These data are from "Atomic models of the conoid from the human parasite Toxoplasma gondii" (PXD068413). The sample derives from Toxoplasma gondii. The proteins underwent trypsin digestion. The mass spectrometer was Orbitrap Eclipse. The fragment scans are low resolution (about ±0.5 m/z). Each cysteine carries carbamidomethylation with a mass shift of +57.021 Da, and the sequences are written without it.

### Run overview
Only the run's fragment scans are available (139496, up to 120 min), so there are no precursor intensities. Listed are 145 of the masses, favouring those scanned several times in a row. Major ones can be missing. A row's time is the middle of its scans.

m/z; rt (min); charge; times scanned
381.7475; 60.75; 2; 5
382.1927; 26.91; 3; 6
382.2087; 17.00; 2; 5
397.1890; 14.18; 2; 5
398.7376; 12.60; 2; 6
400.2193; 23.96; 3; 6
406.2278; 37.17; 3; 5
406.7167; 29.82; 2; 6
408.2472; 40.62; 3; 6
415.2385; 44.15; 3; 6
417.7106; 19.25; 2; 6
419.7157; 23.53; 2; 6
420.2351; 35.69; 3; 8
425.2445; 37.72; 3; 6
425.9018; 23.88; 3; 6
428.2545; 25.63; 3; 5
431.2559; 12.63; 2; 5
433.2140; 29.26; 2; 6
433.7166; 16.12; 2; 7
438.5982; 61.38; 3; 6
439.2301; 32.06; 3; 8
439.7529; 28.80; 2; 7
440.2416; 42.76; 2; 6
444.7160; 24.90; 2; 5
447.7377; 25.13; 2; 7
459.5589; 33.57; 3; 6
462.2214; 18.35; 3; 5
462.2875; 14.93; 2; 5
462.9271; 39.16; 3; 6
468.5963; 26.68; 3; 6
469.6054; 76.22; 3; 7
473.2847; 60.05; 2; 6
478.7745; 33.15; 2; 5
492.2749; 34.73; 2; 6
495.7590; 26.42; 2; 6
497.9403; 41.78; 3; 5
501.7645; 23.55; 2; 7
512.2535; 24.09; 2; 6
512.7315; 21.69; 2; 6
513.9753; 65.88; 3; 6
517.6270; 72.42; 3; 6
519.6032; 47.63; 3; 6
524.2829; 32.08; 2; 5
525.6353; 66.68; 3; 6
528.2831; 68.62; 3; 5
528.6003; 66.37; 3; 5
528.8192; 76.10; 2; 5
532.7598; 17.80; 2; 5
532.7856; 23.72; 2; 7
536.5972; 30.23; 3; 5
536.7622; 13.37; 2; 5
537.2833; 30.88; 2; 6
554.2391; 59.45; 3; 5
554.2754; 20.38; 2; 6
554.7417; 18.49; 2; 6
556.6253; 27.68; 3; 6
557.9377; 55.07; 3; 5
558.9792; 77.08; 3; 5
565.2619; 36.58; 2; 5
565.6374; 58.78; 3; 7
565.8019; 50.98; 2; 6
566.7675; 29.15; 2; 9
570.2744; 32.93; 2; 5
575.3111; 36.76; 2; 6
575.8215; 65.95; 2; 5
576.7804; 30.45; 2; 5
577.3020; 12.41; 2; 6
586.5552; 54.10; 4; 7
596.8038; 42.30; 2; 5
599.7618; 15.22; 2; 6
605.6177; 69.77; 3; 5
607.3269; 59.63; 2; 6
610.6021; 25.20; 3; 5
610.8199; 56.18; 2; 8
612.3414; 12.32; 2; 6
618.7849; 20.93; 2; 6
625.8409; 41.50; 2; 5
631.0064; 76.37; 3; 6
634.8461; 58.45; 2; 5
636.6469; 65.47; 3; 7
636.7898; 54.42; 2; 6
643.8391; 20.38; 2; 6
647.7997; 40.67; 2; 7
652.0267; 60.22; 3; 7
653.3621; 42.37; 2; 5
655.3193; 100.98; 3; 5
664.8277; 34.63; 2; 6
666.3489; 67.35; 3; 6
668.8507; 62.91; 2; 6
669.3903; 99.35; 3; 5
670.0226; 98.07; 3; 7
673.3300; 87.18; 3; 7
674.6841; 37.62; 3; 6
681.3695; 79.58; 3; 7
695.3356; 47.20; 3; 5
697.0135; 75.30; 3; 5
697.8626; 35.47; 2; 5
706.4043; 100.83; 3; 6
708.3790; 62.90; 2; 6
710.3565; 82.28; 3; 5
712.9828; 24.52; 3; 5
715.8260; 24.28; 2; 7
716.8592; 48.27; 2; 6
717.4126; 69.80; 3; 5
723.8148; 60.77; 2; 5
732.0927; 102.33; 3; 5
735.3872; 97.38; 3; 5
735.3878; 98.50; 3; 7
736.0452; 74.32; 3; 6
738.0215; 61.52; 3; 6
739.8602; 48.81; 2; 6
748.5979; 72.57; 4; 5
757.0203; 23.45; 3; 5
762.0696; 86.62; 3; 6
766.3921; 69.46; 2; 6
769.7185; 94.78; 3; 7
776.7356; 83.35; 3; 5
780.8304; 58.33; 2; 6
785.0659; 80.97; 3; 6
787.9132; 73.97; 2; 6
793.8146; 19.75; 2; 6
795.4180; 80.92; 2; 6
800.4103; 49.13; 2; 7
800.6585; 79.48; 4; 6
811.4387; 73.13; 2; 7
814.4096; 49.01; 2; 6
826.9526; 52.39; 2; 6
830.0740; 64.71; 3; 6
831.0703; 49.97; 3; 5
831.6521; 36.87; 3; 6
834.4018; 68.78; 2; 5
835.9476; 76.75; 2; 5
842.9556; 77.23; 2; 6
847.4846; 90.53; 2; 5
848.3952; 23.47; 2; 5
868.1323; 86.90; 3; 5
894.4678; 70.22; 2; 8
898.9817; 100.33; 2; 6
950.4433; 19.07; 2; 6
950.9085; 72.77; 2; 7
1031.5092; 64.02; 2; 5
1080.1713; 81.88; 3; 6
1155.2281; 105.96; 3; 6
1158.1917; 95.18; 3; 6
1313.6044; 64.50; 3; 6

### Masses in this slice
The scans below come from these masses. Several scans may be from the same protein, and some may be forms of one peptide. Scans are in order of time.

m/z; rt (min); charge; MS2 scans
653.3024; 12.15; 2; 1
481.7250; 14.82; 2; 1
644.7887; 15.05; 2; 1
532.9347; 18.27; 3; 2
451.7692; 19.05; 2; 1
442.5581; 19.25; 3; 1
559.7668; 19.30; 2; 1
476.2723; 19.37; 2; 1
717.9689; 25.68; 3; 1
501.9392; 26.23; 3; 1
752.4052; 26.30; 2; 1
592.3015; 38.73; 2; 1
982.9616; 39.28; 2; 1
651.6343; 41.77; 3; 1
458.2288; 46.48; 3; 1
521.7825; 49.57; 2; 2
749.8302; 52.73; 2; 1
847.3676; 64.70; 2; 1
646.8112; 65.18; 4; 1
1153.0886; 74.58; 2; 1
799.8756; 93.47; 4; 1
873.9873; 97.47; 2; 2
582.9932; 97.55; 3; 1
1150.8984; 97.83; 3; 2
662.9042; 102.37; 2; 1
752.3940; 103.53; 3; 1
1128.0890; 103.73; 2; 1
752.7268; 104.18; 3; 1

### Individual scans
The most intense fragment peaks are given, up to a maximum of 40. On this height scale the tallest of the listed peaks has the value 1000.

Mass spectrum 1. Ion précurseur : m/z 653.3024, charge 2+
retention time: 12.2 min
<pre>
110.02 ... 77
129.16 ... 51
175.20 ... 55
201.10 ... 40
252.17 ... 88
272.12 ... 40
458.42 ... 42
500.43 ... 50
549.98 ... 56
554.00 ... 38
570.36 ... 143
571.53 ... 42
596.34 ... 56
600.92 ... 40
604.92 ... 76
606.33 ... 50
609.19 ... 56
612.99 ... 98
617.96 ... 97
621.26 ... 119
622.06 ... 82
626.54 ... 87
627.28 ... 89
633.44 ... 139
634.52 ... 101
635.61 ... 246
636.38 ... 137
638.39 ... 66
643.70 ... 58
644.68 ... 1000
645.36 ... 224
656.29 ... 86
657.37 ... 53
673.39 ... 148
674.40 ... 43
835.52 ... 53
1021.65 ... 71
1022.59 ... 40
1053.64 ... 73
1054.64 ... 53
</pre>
Ion assignments: 175.20: y1 +R; 633.44: y5; 835.52: y7 +SD; 1021.65: y9 +GE; 673.39: b6; 272.12: y2-NH3; 656.29: b6-NH3; 644.68: precursor-H2O++; 674.40: b6 isotope; 1022.59: y9 isotope
Call: QRGESDACLNR [highly likely]
From: 40S ribosomal protein S21 (RPS21, A0A125YS46)

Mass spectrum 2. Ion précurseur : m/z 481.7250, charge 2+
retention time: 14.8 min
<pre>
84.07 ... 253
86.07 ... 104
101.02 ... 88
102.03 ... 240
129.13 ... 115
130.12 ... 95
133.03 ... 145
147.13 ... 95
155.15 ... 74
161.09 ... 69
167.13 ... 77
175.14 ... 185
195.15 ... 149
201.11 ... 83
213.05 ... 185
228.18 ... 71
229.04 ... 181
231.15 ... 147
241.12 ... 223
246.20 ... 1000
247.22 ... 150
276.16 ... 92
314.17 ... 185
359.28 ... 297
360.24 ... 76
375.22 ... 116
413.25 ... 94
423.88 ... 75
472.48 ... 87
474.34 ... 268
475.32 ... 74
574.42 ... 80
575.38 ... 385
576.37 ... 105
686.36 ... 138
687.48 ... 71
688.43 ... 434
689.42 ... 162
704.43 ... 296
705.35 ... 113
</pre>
Ion assignments: nothing assigned
Call: no peptide assigned

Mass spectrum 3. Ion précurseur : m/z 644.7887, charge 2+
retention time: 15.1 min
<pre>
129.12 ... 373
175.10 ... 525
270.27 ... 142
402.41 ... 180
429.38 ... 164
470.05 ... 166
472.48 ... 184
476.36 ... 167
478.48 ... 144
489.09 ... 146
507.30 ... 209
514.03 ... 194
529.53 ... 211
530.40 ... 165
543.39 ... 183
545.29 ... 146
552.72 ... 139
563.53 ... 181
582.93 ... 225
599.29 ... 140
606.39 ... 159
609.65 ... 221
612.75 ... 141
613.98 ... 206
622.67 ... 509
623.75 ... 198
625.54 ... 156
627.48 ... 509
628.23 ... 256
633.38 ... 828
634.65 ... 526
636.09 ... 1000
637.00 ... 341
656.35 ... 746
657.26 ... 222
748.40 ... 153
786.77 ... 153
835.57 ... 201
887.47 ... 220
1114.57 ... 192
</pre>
Relative to scan 1, the neutral mass is about 17.03 Da lighter. The peaks in common include that scan's y1, y5 and y7. Shifted by that mass: scan 1's b6 to 656.35.
Ion assignments: 175.10: y1 +R; 402.41: y3 +LN; 633.38: y5 +AC; 748.40: y6 +D; 835.57: y7 +S; 656.35: b6; 887.47: b8 +AC; 1114.57: b10 +LN; 545.29: y4-NH3; 636.09: precursor-H2O++; 657.26: b6 isotope
Call: (pyro)-QRGESDACLNR [almost certain]
From: 40S ribosomal protein S21 (RPS21, A0A125YS46)

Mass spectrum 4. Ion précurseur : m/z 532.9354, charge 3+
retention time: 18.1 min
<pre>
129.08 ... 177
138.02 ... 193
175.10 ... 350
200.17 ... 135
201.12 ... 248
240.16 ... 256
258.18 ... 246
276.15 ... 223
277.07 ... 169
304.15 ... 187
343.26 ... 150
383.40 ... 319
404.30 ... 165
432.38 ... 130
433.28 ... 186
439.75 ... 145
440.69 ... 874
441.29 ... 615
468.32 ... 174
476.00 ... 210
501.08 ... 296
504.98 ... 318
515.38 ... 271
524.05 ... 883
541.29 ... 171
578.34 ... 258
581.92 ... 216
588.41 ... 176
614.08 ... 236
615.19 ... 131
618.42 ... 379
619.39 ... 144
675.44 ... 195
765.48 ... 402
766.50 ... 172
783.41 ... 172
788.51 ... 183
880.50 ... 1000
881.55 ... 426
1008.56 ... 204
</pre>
Ion assignments: 175.10: y1 +R; 404.30: y4 +ASA; 541.29: y5 +H; 783.41: y8 +GGQ; 880.50: y9 +P; 440.69: y9++; 1008.56: y11 +GA; 504.98: y11++; 578.34: y12++ +M(ox); 614.08: y13++ +A; 201.12: b2 +LS; 258.18: b3 +G; 383.40: y8-H2O++; 240.16: b3-H2O; 588.41: b13-H2O++; 343.26: a4; 881.55: y9 isotope
Call: LSGLAM(ox)GAPGGQHASAR [almost certain]
From: RNA recognition motif-containing protein (TGME49_320100, A0A125YP27)

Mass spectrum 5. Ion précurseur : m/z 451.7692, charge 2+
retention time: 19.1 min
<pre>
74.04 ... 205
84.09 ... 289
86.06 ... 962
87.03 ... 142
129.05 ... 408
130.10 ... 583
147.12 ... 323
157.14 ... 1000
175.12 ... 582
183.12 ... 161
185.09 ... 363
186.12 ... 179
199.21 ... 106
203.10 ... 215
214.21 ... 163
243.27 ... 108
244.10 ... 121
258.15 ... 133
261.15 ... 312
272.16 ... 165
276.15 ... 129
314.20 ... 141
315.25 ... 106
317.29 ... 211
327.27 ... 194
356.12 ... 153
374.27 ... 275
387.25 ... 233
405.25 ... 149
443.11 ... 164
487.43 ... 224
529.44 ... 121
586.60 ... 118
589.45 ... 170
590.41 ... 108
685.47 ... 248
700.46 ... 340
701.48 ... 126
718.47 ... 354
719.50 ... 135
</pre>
Ion assignments: 147.12: y1 +K; 261.15: y2 +N; 374.27: y3 +I; 487.43: y4 +L; 700.46: y6 +NV; 203.10: b2 +TT; 317.29: b3 +N; 529.44: b5 +VL; 129.05: y1-H2O; 130.10: y1-NH3; 185.09: b2-H2O; 74.04: a1; 175.12: a2; 244.10: y2-NH3 or y4++; 86.06: imm L/I; 701.48: y6 isotope
Call: TTNVLINK [almost certain]
From: non-specific serine/threonine protein kinase (ROP37, A0A125YK14)

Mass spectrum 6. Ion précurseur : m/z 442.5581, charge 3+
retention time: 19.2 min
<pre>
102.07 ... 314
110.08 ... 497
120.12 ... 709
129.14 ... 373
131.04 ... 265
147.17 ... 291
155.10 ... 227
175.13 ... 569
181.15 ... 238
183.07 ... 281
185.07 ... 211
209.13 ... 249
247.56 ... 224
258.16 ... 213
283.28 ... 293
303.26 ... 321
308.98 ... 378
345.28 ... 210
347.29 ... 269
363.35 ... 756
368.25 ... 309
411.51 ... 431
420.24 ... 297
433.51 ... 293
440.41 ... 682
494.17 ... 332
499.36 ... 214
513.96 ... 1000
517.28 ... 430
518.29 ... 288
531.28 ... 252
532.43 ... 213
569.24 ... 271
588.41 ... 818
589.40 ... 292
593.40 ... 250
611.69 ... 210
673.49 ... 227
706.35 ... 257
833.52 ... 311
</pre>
Ion assignments: 175.13: y1 +R; 531.28: y5; 588.41: y6 +G; 363.35: y7++ +H; 411.51: y8++ +P; 440.41: y9++ +G; 513.96: y10++ +F; 183.07: b2-H2O; 102.07: a1; 110.08: imm H; 120.12: imm F; 589.40: y6 isotope
Call: EAVFGPHGTASPR [almost certain]
From: RNA recognition motif-containing protein (TGME49_320100, A0A125YP27)

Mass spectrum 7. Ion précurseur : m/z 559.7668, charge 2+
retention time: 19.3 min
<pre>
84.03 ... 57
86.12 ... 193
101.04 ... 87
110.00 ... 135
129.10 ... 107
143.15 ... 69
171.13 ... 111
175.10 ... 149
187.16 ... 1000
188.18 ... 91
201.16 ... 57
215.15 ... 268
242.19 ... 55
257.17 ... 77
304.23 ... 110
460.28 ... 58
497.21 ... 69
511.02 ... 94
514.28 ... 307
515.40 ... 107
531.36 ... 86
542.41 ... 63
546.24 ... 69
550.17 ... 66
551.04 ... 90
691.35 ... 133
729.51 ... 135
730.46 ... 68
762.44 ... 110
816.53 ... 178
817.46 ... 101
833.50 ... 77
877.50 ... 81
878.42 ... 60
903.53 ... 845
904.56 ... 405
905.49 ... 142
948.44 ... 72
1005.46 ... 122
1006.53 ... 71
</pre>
Ion assignments: 175.10: y1 +R; 304.23: y2 +E; 460.28: y4 +GV; 531.36: y5 +A; 691.35: y6 +C; 762.44: y7 +A; 877.50: y8 +D; 948.44: y9 +A; 1005.46: y10 +G; 171.13: b2 +LG; 242.19: b3 +A; 514.28: y5-NH3; 257.17: y5-H2O++; 143.15: a2; 551.04: precursor-H2O++; 515.40: y5-NH3 isotope; 1006.53: y10 isotope
Call: LGADACAGVER [almost certain]
From: RNA recognition motif-containing protein (TGME49_320100, A0A125YP27)

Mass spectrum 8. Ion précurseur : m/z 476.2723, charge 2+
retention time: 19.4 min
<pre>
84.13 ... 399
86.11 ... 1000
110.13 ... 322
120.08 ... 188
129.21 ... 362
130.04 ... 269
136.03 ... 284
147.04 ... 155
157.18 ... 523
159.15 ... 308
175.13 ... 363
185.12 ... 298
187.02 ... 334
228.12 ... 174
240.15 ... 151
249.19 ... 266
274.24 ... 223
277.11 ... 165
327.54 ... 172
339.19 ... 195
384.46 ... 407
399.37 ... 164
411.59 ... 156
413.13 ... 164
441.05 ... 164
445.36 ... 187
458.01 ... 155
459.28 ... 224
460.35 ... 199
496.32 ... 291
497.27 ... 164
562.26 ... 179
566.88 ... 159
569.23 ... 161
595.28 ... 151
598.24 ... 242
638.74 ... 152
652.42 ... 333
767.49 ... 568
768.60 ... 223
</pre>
Ion assignments: 175.13: y1 +R; 496.32: y4 +HAI; 595.28: y5 +V; 652.42: y6 +G; 767.49: y7 +D; 384.46: y7++; 441.05: y8++ +L; 185.12: b2 +AL; 339.19: b4-H2O; 157.18: a2; 86.11: imm L/I; 110.13: imm H; 768.60: y7 isotope
Call: ALDGVHAIR [almost certain]
From: RNA recognition motif-containing protein (TGME49_320100, A0A125YP27)

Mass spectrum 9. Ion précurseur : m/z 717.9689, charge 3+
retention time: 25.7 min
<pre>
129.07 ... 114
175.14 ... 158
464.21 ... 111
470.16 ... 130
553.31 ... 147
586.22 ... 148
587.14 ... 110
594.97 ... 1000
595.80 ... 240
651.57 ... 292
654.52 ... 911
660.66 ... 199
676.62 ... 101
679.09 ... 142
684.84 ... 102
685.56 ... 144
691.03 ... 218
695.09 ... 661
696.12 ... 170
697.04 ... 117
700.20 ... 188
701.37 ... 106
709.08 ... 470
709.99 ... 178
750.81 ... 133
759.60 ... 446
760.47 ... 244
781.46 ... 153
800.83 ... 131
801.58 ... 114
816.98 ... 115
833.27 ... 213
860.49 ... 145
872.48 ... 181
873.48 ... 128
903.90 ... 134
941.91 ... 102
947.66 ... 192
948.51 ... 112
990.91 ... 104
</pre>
Ion assignments: 175.14: y1 +R; 464.21: y3 +CE; 594.97: y10++; 651.57: y11++ +L; 695.09: y12++ +S; 759.60: y13++ +E; 947.66: y16++ +NDM(ox); 660.66: b12++; 470.16: b4-H2O; 833.27: b7-H2O or y14++
Call: EENDM(ox)ESLPGTTRPDCER [almost certain]
From: RNA recognition motif-containing protein (TGME49_320100, A0A125YP27)

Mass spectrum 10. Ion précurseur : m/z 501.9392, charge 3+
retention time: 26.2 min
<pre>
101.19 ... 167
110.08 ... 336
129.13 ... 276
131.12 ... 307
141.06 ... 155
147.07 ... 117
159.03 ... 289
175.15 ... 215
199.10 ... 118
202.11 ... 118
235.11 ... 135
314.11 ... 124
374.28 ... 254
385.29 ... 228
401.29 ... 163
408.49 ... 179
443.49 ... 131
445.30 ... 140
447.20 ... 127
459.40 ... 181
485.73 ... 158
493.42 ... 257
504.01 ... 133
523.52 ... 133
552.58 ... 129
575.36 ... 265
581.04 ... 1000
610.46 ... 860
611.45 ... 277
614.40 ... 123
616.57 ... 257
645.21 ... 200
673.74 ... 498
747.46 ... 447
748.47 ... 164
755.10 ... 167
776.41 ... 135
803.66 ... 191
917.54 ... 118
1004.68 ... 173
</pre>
Ion assignments: 175.15: y1 +R; 385.29: y3 +PL; 610.46: y5 +PQ; 747.46: y6 +H; 374.28: y6++; 917.54: y8 +GI; 459.40: y8++; 1004.68: y9 +S; 552.58: y10++ +V; 581.04: y11++ +G; 616.57: y12++ +A; 645.21: y13++ +G; 673.74: y14++ +G; 159.03: b2 +AS; 401.29: b6; 141.06: b2-H2O; 131.12: a2; 110.08: imm H; 611.45: y5 isotope; 748.47: y6 isotope
Call: ASGGAGVSGIHPQPLR [almost certain]
From: RNA recognition motif-containing protein (TGME49_320100, A0A125YP27)

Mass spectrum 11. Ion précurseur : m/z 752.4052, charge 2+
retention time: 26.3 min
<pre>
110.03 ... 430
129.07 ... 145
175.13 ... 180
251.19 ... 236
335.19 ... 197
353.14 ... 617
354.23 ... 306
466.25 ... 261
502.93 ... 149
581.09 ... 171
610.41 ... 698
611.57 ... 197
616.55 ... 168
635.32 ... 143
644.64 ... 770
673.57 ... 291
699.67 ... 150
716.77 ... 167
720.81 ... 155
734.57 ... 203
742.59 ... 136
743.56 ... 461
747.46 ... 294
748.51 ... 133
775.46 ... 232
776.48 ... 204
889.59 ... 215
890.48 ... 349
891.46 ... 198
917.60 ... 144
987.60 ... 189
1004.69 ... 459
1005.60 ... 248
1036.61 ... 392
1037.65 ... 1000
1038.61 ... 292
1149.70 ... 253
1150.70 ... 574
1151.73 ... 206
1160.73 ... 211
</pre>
Same neutral mass as scan 10, at another charge and at about the same time. The peaks in common include that scan's y1, y5, y6, y8, y9, y11++, y12++ and y14++.
Ion assignments: 175.13: y1 +R; 610.41: y5; 747.46: y6 +H; 917.60: y8 +GI; 1004.69: y9 +S; 502.93: y9++; 1160.73: y11 +GV; 581.09: y11++; 616.55: y12++ +A; 673.57: y14++ +GG; 987.60: y9-NH3; 743.56: precursor-H2O++; 110.03: imm H; 611.57: y5 isotope; 748.51: y6 isotope; 1005.60: y9 isotope
Call: ASGGAGVSGIHPQPLR [almost certain]
From: RNA recognition motif-containing protein (TGME49_320100, A0A125YP27)

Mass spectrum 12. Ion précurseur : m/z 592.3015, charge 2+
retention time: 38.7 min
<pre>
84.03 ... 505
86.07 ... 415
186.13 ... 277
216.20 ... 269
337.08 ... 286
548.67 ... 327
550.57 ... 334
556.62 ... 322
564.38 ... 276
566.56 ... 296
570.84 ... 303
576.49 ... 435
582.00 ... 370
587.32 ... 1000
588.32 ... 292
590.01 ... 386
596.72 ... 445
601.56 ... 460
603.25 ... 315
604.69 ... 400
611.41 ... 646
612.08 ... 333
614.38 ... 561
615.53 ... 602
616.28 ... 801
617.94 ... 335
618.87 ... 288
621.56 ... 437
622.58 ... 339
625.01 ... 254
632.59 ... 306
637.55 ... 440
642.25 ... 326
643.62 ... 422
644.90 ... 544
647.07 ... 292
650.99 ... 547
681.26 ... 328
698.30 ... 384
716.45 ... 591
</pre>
Ion assignments: 587.32: y5; 716.45: y6 +E; 337.08: b4-H2O; 86.07: imm L/I; 588.32: y5 isotope
Call: EPAGLEPDSLR [about even]
From: RNA recognition motif-containing protein (TGME49_320100, A0A125YP27), if the peptide is right

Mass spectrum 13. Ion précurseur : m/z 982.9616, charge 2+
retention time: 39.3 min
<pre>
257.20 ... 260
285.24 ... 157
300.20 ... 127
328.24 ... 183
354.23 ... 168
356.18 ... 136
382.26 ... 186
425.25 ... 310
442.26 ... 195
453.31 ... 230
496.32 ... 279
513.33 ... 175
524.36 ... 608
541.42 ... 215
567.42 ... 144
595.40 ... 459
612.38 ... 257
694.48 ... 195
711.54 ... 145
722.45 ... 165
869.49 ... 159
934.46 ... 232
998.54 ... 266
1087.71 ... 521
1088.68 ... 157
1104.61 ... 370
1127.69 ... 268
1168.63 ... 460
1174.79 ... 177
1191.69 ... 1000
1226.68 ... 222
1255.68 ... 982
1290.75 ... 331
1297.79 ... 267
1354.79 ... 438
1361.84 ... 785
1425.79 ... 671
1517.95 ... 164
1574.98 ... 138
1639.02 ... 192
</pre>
Ion assignments: 1087.71: y10; 1174.79: y11 +S; 300.20: b3 +EVA; 285.24: y2-H2O; 1088.68: y10 isotope
Call: EVASM(ox)EGASPAAFQAAQQR [about even]
From: non-specific serine/threonine protein kinase (ROP37, A0A125YK14), if the peptide is right

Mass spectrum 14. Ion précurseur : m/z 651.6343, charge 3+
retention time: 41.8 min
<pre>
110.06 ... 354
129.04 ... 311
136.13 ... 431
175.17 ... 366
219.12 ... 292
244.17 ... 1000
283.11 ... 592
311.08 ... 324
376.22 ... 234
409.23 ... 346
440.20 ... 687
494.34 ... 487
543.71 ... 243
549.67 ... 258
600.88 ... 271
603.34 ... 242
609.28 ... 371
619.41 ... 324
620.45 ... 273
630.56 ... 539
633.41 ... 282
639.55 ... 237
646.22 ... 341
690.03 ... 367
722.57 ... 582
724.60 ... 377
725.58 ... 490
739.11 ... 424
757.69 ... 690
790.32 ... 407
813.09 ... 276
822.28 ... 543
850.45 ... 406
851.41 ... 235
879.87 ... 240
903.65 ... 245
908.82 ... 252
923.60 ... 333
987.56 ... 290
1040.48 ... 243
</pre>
Ion assignments: 175.17: y1 +R; 850.45: y7; 987.56: y8 +H; 494.34: y8++; 757.69: y13++; 822.28: y14++ +E; 903.65: y15++ +Y; 311.08: b2 +M(ox)Y; 440.20: b3 +E; 633.41: y5-H2O; 813.09: y14-H2O++; 283.11: a2; 110.06: imm H; 136.13: imm Y; 851.41: y7 isotope
Call: M(ox)YEANEIVHQATVEM(ox)R [almost certain]
From: Mitochondrial import inner membrane translocase subunit (TGME49_227870, A0A125YRF3)

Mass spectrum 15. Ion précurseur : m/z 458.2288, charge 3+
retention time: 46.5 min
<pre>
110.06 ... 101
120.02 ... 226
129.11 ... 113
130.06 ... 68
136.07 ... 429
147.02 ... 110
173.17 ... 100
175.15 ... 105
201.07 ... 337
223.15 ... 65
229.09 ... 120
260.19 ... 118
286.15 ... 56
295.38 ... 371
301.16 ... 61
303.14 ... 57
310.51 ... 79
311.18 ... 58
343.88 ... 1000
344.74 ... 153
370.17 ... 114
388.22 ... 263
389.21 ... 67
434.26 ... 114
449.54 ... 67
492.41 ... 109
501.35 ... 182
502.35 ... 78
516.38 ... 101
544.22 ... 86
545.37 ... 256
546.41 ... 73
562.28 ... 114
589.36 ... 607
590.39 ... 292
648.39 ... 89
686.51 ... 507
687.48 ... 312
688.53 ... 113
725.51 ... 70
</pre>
Ion assignments: nothing assigned
Call: none found

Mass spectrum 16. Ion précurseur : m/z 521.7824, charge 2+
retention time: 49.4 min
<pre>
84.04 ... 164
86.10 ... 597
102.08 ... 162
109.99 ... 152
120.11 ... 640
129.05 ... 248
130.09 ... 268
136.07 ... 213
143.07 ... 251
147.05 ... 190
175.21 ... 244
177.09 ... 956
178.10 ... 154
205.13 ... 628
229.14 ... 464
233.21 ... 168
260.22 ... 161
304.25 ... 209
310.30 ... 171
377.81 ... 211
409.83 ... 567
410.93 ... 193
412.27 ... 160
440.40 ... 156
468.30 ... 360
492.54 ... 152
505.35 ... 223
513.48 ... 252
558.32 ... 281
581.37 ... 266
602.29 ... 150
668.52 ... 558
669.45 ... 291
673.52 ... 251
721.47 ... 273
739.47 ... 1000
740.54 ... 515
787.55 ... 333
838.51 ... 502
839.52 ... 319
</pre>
Ion assignments: 147.05: y1 +K; 310.30: y2 +Y; 468.30: y4 +GT; 581.37: y5 +L; 668.52: y6 +S; 739.47: y7 +A; 838.51: y8 +V; 205.13: b2 +GF; 304.25: b3 +V; 129.05: y1-H2O; 130.09: y1-NH3; 721.47: y7-H2O; 177.09: a2; 86.10: imm L/I; 120.11: imm F; 136.07: imm Y; 669.45: y6 isotope; 740.54: y7 isotope; 839.52: y8 isotope
Call: GFVASLGTYK [almost certain]
From: non-specific serine/threonine protein kinase (ROP37, A0A125YK14)

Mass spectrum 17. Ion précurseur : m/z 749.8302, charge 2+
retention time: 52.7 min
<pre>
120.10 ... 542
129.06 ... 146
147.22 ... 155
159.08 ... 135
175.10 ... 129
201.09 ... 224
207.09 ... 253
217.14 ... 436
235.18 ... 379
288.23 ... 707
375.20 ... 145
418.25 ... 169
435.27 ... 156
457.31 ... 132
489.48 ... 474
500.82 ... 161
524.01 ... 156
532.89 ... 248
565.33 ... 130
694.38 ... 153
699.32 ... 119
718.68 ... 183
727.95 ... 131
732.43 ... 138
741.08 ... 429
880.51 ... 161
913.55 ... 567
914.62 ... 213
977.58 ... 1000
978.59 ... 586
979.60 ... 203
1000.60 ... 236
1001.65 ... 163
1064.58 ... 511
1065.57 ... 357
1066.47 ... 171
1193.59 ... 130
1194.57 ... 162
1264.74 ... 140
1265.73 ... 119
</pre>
Ion assignments: 147.22: y1 +K; 418.25: y4 +AAE; 565.33: y5 +M(ox); 694.38: y6 +E; 880.51: y7 +W; 977.58: y8 +P; 489.48: y8++; 1064.58: y9 +S; 532.89: y9++; 1193.59: y10 +E; 1264.74: y11 +A; 235.18: b2 +FS; 435.27: b4 +AE; 524.01: y9-H2O++; 217.14: b2-H2O; 288.23: b3-H2O; 207.09: a2; 741.08: precursor-H2O++; 159.08: imm W; 978.59: y8 isotope; 1065.57: y9 isotope; 1265.73: y11 isotope
Call: FSAESPWEM(ox)AAEK [almost certain]
From: non-specific serine/threonine protein kinase (ROP37, A0A125YK14)

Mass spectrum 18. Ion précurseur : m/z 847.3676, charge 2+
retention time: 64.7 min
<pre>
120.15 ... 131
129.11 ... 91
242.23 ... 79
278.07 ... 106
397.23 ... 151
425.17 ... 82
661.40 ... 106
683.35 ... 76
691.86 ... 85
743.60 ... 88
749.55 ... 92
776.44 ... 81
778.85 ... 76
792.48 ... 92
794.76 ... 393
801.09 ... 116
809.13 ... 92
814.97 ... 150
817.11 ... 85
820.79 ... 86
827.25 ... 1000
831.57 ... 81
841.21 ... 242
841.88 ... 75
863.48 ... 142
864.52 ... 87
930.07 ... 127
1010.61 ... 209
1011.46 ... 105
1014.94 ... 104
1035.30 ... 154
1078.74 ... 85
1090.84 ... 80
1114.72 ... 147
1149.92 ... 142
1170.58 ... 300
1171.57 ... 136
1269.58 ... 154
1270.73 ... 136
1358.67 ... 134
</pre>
Ion assignments: 661.40: y6; 776.44: y7 +D; 863.48: y8 +S; 1010.61: y9 +F; 1170.58: y10 +C; 1269.58: y11 +V; 278.07: b3 +GYG; 425.17: b4 +F; 831.57: b7 +VCF; 397.23: a4; 120.15: imm F; 864.52: y8 isotope; 1011.46: y9 isotope; 1171.57: y10 isotope; 1270.73: y11 isotope
Call: GYGFVCFSDAESAQR [almost certain]
From: RNA recognition motif-containing protein (TGME49_320100, A0A125YP27)

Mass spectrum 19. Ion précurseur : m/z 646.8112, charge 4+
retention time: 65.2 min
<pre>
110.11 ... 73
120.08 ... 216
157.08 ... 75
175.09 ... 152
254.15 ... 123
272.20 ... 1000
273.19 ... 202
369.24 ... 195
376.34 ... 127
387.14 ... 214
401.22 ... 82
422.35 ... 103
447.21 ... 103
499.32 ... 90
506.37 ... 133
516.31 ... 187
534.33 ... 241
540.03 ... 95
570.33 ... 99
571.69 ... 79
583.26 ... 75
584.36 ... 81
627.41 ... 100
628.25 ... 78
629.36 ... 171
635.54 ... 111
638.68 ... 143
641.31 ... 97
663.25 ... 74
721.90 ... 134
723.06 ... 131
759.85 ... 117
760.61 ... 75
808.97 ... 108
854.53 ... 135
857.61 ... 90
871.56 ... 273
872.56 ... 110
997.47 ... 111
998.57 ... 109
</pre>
Ion assignments: 175.09: y1 +R; 272.20: y2 +P; 387.14: y3 +D; 854.53: y8; 721.90: y14++; 808.97: y16++ +SS; 857.61: y17++ +P; 627.41: b6; 871.56: b8 +PF; 571.69: b11++ +PSS; 157.08: y1-H2O; 254.15: y2-H2O; 369.24: y3-H2O; 629.36: y6-NH3; 110.11: imm H; 120.08: imm F; 872.56: b8 isotope
Call: AAFLHSPFPSSSSPAFVHASDGDPR [highly likely]
From: RNA recognition motif-containing protein (TGME49_320100, A0A125YP27)

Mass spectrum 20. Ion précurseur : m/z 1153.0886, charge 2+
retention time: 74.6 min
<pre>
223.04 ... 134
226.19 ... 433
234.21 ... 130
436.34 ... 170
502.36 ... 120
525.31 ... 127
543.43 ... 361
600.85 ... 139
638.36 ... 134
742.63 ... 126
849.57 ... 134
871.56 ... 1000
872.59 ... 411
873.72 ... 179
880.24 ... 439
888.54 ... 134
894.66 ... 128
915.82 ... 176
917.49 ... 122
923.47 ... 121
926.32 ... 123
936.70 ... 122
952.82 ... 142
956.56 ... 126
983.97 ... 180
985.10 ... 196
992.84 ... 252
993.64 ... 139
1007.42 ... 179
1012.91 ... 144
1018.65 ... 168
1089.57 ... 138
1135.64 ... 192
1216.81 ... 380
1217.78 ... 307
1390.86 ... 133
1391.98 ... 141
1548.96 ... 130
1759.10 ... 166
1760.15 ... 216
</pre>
Ion assignments: 234.21: y2 +SK; 543.43: y5 +PLV; 871.56: y9; 1018.65: y10 +F; 1216.81: y12 +PT; 1390.86: y14 +SS; 1548.96: y16 +GT; 1759.10: y18 +PL; 880.24: y18++; 992.84: y20++ +PQ; 1089.57: b11; 223.04: a2; 872.59: y9 isotope; 1217.78: y12 isotope; 1391.98: y14 isotope; 1760.15: y18 isotope
Call: SYAPQPLGTSSPTFPGSSPLVSK [highly likely]
From: non-specific serine/threonine protein kinase (ROP37, A0A125YK14)

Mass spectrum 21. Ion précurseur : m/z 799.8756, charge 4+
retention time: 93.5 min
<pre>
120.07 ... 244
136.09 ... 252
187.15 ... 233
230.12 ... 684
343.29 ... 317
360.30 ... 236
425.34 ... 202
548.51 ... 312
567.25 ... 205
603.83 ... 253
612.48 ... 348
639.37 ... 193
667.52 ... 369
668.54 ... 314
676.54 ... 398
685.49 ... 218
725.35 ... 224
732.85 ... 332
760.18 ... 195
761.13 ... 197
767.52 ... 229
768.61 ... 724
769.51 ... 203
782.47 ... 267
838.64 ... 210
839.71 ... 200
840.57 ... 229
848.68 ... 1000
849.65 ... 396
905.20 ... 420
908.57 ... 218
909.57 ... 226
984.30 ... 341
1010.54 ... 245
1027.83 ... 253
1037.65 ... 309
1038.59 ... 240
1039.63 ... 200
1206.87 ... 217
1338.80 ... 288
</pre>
Ion assignments: 360.30: y3 +GKR; 782.47: y7; 548.51: y10++ +ANQ; 612.48: y11++ +Q; 676.54: y12++ +Q; 732.85: y13++ +L; 768.61: y14++ +A; 848.68: y15++ +C; 905.20: y16++ +L; 603.83: y16+++; 984.30: y18++ +SA; 425.34: b4; 639.37: b6 +VD; 120.07: imm F; 136.09: imm Y
Call: GYGFVDFEDAESALCALQQANQAHVDGKR [highly likely]
From: RNA recognition motif-containing protein (TGME49_320100, A0A125YP27)

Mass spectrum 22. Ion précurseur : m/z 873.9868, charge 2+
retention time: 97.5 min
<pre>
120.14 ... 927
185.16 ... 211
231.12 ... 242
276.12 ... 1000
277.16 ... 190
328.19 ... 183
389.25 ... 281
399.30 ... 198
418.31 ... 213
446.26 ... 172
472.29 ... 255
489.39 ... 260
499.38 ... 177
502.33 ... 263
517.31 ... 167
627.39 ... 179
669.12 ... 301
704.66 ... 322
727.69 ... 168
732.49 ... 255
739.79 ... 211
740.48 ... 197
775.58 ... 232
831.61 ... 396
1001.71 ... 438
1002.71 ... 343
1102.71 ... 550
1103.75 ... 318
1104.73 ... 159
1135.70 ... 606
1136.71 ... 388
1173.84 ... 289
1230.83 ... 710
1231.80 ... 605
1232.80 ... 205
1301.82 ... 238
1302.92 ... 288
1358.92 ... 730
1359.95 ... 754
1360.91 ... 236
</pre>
Ion assignments: 502.33: y4; 732.49: y6 +TE; 831.61: y7 +V; 1001.71: y9 +GI; 1102.71: y10 +T; 1173.84: y11 +A; 1230.83: y12 +G; 1301.82: y13 +A; 1358.92: y14 +G; 446.26: b5; 517.31: b6 +A; 727.69: y15-H2O++; 499.38: b6-H2O; 627.39: b8-H2O; 418.31: a5; 489.39: a6; 775.58: a10; 276.12: b3 or y2; 389.25: y3 or b4; 120.14: imm F; 1002.71: y9 isotope; 1103.75: y10 isotope; 1231.80: y12 isotope; 1359.95: y14 isotope
Call: GAFLGAGATGIVTELIEK [almost certain]
From: non-specific serine/threonine protein kinase (ROP37, A0A125YK14)

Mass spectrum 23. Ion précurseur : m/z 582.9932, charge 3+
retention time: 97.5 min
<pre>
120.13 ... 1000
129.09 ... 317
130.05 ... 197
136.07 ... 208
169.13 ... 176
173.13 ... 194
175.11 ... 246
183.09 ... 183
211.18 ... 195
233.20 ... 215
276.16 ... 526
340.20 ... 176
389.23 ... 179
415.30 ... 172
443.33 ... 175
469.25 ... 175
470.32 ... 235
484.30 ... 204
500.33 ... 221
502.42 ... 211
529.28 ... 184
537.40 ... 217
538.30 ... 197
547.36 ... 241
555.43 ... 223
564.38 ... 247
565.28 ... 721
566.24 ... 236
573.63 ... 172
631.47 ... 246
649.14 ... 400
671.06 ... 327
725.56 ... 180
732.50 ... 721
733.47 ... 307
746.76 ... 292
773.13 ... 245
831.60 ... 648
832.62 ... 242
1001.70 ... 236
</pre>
Same neutral mass as scan 22, in a different charge state and at about the same time. Shared peaks include scan 22's y4, y6, y7 and y9.
Ion assignments: 502.42: y4; 631.47: y5 +E; 732.50: y6 +T; 831.60: y7 +V; 1001.70: y9 +GI; 129.09: b2 +GA; 276.16: y2 or b3; 389.23: y3 or b4; 671.06: b15-H2O++ or y14-H2O++; 120.13: imm F; 733.47: y6 isotope; 832.62: y7 isotope
Call: GAFLGAGATGIVTELIEK [highly likely]
From: non-specific serine/threonine protein kinase (ROP37, A0A125YK14)

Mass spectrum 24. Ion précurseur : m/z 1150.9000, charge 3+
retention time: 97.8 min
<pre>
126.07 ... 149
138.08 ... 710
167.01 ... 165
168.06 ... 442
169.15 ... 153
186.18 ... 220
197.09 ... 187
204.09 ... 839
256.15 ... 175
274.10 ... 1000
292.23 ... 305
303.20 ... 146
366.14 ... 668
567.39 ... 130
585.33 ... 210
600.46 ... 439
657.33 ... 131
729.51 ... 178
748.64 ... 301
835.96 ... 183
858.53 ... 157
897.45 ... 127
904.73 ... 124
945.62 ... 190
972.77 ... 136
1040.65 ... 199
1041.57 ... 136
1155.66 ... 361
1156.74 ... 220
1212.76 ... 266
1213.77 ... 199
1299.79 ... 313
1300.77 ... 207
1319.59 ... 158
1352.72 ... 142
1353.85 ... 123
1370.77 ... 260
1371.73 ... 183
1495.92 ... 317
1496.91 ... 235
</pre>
Ion assignments: 303.20: y3 +AGR; 600.46: y6 +PSI; 729.51: y7 +E; 858.53: y8 +E; 945.62: y9 +S; 1155.66: y11 +PL; 1212.76: y12 +G; 1299.79: y13 +S; 1495.92: y15 +PV; 748.64: y15++; 1370.77: b13; 1040.65: y21++ or y10-H2O; 1156.74: y11 isotope; 1213.77: y12 isotope; 1300.77: y13 isotope; 1371.73: b13 isotope; 1496.91: y15 isotope
Call: WLGVDPQEGSDSVPASLTDPVSGPLSEEPSIAGR selected as M+1 [highly likely]
From: non-specific serine/threonine protein kinase (ROP37, A0A125YK14)

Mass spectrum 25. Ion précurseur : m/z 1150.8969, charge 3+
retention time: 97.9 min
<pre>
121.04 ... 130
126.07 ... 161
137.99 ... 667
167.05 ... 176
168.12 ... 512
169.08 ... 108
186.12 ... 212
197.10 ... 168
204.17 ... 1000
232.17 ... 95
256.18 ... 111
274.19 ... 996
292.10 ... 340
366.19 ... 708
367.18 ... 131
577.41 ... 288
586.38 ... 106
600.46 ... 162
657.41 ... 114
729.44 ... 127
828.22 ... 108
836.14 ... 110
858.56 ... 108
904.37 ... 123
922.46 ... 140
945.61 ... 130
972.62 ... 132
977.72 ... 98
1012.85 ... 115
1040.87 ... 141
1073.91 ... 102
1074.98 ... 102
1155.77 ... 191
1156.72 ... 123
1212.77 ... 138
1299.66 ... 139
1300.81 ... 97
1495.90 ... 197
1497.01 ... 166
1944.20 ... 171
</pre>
Ion assignments: 232.17: y2 +GR; 600.46: y6; 729.44: y7 +E; 858.56: y8 +E; 945.61: y9 +S; 1155.77: y11 +PL; 1212.77: y12 +G; 1299.66: y13 +S; 1495.90: y15 +PV; 1040.87: y21++; 1156.72: y11 isotope; 1300.81: y13 isotope; 1497.01: y15 isotope
Call: WLGVDPQEGSDSVPASLTDPVSGPLSEEPSIAGR selected as M+1 [highly likely]
From: non-specific serine/threonine protein kinase (ROP37, A0A125YK14)

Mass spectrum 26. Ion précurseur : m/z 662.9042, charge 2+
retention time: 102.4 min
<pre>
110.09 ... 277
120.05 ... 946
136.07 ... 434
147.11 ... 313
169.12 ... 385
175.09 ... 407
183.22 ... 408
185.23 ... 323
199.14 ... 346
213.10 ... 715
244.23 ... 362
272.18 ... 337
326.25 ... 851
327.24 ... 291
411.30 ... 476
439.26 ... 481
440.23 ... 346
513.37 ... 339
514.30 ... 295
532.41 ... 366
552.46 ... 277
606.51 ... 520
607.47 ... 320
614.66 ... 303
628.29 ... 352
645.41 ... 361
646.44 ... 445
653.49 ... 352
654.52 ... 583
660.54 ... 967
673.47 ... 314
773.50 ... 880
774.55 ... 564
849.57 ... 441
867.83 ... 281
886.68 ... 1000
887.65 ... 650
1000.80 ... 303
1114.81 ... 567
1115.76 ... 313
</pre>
Ion assignments: 175.09: y1 +R; 272.18: y2 +P; 513.37: y4 +QL; 660.54: y5 +F; 773.50: y6 +L; 886.68: y7 +L; 1114.81: y9 +DI; 606.51: y10++ +P; 326.25: b3 +LPD; 439.26: b4 +I; 552.46: b5 +L; 183.22: a2; 120.05: imm F; 774.55: y6 isotope; 887.65: y7 isotope; 1115.76: y9 isotope
Call: LPDILLFQLPR [almost certain]
From: ubiquitinyl hydrolase 1 (TGME49_314840, A0A125YHG8)

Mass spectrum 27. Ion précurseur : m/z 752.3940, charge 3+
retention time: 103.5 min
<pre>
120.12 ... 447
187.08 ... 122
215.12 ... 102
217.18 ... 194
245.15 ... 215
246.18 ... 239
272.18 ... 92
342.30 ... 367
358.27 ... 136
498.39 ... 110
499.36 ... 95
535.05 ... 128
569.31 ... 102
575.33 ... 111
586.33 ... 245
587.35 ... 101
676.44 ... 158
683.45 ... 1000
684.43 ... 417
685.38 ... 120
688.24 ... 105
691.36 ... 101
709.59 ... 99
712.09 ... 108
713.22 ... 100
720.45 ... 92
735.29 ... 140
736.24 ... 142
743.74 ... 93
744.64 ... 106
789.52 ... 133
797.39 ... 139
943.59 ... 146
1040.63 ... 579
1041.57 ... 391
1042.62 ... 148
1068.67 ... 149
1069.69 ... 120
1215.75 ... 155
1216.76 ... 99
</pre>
Ion assignments: 246.18: y2 +AR; 245.15: y5++ +AGD; 586.33: y6 +P; 683.45: y7 +P; 342.30: y7++; 943.59: y9 +FL; 1040.63: y10 +P; 215.12: b2 +TL; 272.18: b3 +G; 498.39: b5 +LL; 358.27: b7++ +CG; 1068.67: b11; 535.05: b11++; 1215.75: b12 +F; 569.31: y6-NH3; 120.12: imm F; 587.35: y6 isotope; 684.43: y7 isotope; 1041.57: y10 isotope; 1069.69: b11 isotope; 1216.76: b12 isotope
Call: TLGLLCGGPQAFPFLPPAGDAR [highly likely]
From: RNA recognition motif-containing protein (TGME49_320100, A0A125YP27)

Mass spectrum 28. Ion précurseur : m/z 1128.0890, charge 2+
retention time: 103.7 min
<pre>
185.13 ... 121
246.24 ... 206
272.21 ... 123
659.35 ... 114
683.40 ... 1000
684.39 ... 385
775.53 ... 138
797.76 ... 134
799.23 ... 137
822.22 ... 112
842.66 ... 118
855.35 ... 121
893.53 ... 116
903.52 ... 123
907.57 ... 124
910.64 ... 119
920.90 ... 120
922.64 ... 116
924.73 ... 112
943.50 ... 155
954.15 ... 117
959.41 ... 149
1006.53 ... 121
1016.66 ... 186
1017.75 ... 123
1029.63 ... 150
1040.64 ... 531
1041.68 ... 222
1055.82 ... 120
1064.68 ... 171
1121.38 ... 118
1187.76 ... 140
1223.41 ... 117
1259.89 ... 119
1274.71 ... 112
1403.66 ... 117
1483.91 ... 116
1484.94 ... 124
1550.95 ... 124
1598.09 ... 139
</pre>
Same neutral mass as scan 27, in a different charge state and at about the same time. The peaks in common include scan 27's b3, y2, y7, y9 and y10.
Ion assignments: 246.24: y2 +AR; 683.40: y7; 943.50: y9 +FL; 1040.64: y10 +P; 1187.76: y11 +F; 1483.91: y14 +PQA; 272.21: b3 +TLG; 684.39: y7 isotope; 1041.68: y10 isotope; 1484.94: y14 isotope
Call: TLGLLCGGPQAFPFLPPAGDAR [highly likely]
From: RNA recognition motif-containing protein (TGME49_320100, A0A125YP27)

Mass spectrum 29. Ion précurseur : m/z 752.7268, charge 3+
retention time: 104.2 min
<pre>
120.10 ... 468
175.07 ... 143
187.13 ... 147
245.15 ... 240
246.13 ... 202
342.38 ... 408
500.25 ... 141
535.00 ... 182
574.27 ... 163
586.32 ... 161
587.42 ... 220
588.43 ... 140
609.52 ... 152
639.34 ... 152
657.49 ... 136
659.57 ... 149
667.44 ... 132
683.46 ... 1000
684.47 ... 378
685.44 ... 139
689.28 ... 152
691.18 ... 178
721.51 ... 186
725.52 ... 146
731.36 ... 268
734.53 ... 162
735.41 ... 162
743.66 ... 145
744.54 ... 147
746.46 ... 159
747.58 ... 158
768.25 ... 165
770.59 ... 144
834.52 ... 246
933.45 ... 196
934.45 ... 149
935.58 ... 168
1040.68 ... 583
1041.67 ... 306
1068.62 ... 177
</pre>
Ion assignments: 175.07: y1 +R; 245.15: y5++; 586.32: y6 +P; 683.46: y7 +P; 342.38: y7++; 1040.68: y10 +PFL; 1068.62: b11; 535.00: b11++; 721.51: b14-H2O++; 187.13: a2; 744.54: a8; 746.46: precursor-H2O+++; 120.10: imm F; 684.47: y7 isotope; 1041.67: y10 isotope
Call: TLGLLCGGPQAFPFLPPAGDAR selected as M+1 [highly likely]
From: RNA recognition motif-containing protein (TGME49_320100, A0A125YP27)

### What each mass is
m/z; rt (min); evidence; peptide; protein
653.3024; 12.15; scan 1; QRGESDACLNR; RPS21
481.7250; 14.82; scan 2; unknown; -
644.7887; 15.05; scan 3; (pyro)-QRGESDACLNR; RPS21
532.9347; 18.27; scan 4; LSGLAM(ox)GAPGGQHASAR; RNA recognition motif-containing protein (A0A125YP27)
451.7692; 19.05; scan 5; TTNVLINK; ROP37
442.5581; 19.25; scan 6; EAVFGPHGTASPR; RNA recognition motif-containing protein (A0A125YP27)
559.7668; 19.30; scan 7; LGADACAGVER; RNA recognition motif-containing protein (A0A125YP27)
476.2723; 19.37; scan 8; ALDGVHAIR; RNA recognition motif-containing protein (A0A125YP27)
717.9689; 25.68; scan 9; EENDM(ox)ESLPGTTRPDCER; RNA recognition motif-containing protein (A0A125YP27)
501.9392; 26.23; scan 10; ASGGAGVSGIHPQPLR; RNA recognition motif-containing protein (A0A125YP27)
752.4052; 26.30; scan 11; ASGGAGVSGIHPQPLR; RNA recognition motif-containing protein (A0A125YP27)
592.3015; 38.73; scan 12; EPAGLEPDSLR (uncertain); RNA recognition motif-containing protein (A0A125YP27), if the peptide is right
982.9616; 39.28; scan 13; EVASM(ox)EGASPAAFQAAQQR (uncertain); ROP37, if the peptide is right
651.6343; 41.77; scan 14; M(ox)YEANEIVHQATVEM(ox)R; Mitochondrial import inner membrane translocase subunit (A0A125YRF3)
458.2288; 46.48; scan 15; unknown; -
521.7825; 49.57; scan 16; GFVASLGTYK; ROP37
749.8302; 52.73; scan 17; FSAESPWEM(ox)AAEK; ROP37
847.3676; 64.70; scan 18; GYGFVCFSDAESAQR; RNA recognition motif-containing protein (A0A125YP27)
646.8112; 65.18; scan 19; AAFLHSPFPSSSSPAFVHASDGDPR; RNA recognition motif-containing protein (A0A125YP27)
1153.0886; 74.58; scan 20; SYAPQPLGTSSPTFPGSSPLVSK; ROP37
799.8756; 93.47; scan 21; GYGFVDFEDAESALCALQQANQAHVDGKR; RNA recognition motif-containing protein (A0A125YP27)
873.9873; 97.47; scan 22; GAFLGAGATGIVTELIEK; ROP37
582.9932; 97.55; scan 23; GAFLGAGATGIVTELIEK; ROP37
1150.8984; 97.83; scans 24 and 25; WLGVDPQEGSDSVPASLTDPVSGPLSEEPSIAGR selected as M+1; ROP37
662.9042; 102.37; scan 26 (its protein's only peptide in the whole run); LPDILLFQLPR; ubiquitinyl hydrolase 1 (A0A125YHG8) (rests on one peptide)
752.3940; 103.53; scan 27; TLGLLCGGPQAFPFLPPAGDAR; RNA recognition motif-containing protein (A0A125YP27)
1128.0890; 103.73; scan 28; TLGLLCGGPQAFPFLPPAGDAR; RNA recognition motif-containing protein (A0A125YP27)
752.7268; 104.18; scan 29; TLGLLCGGPQAFPFLPPAGDAR selected as M+1; RNA recognition motif-containing protein (A0A125YP27)

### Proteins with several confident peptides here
- Scans 4, 6, 7, 8, 9, 10, 11, 18, 19, 21, 27, 28 and 29: 10 peptides of RNA recognition motif-containing protein (TGME49_320100, A0A125YP27). These scans cover residues 144-154, 286-300, 359-376, 432-460, 538-550, 665-673, 996-1017, 1037-1052 and 1142-1183 of its 1216 residues. Scan 12 may belong here too.
- Scans 5, 16, 17, 20, 22, 23, 24 and 25: 6 peptides of non-specific serine/threonine protein kinase (ROP37, A0A125YK14). These scans cover residues 206-239, 253-275, 446-463, 520-529, 613-620 and 702-714 of its 776 residues. Scan 13 may belong here too.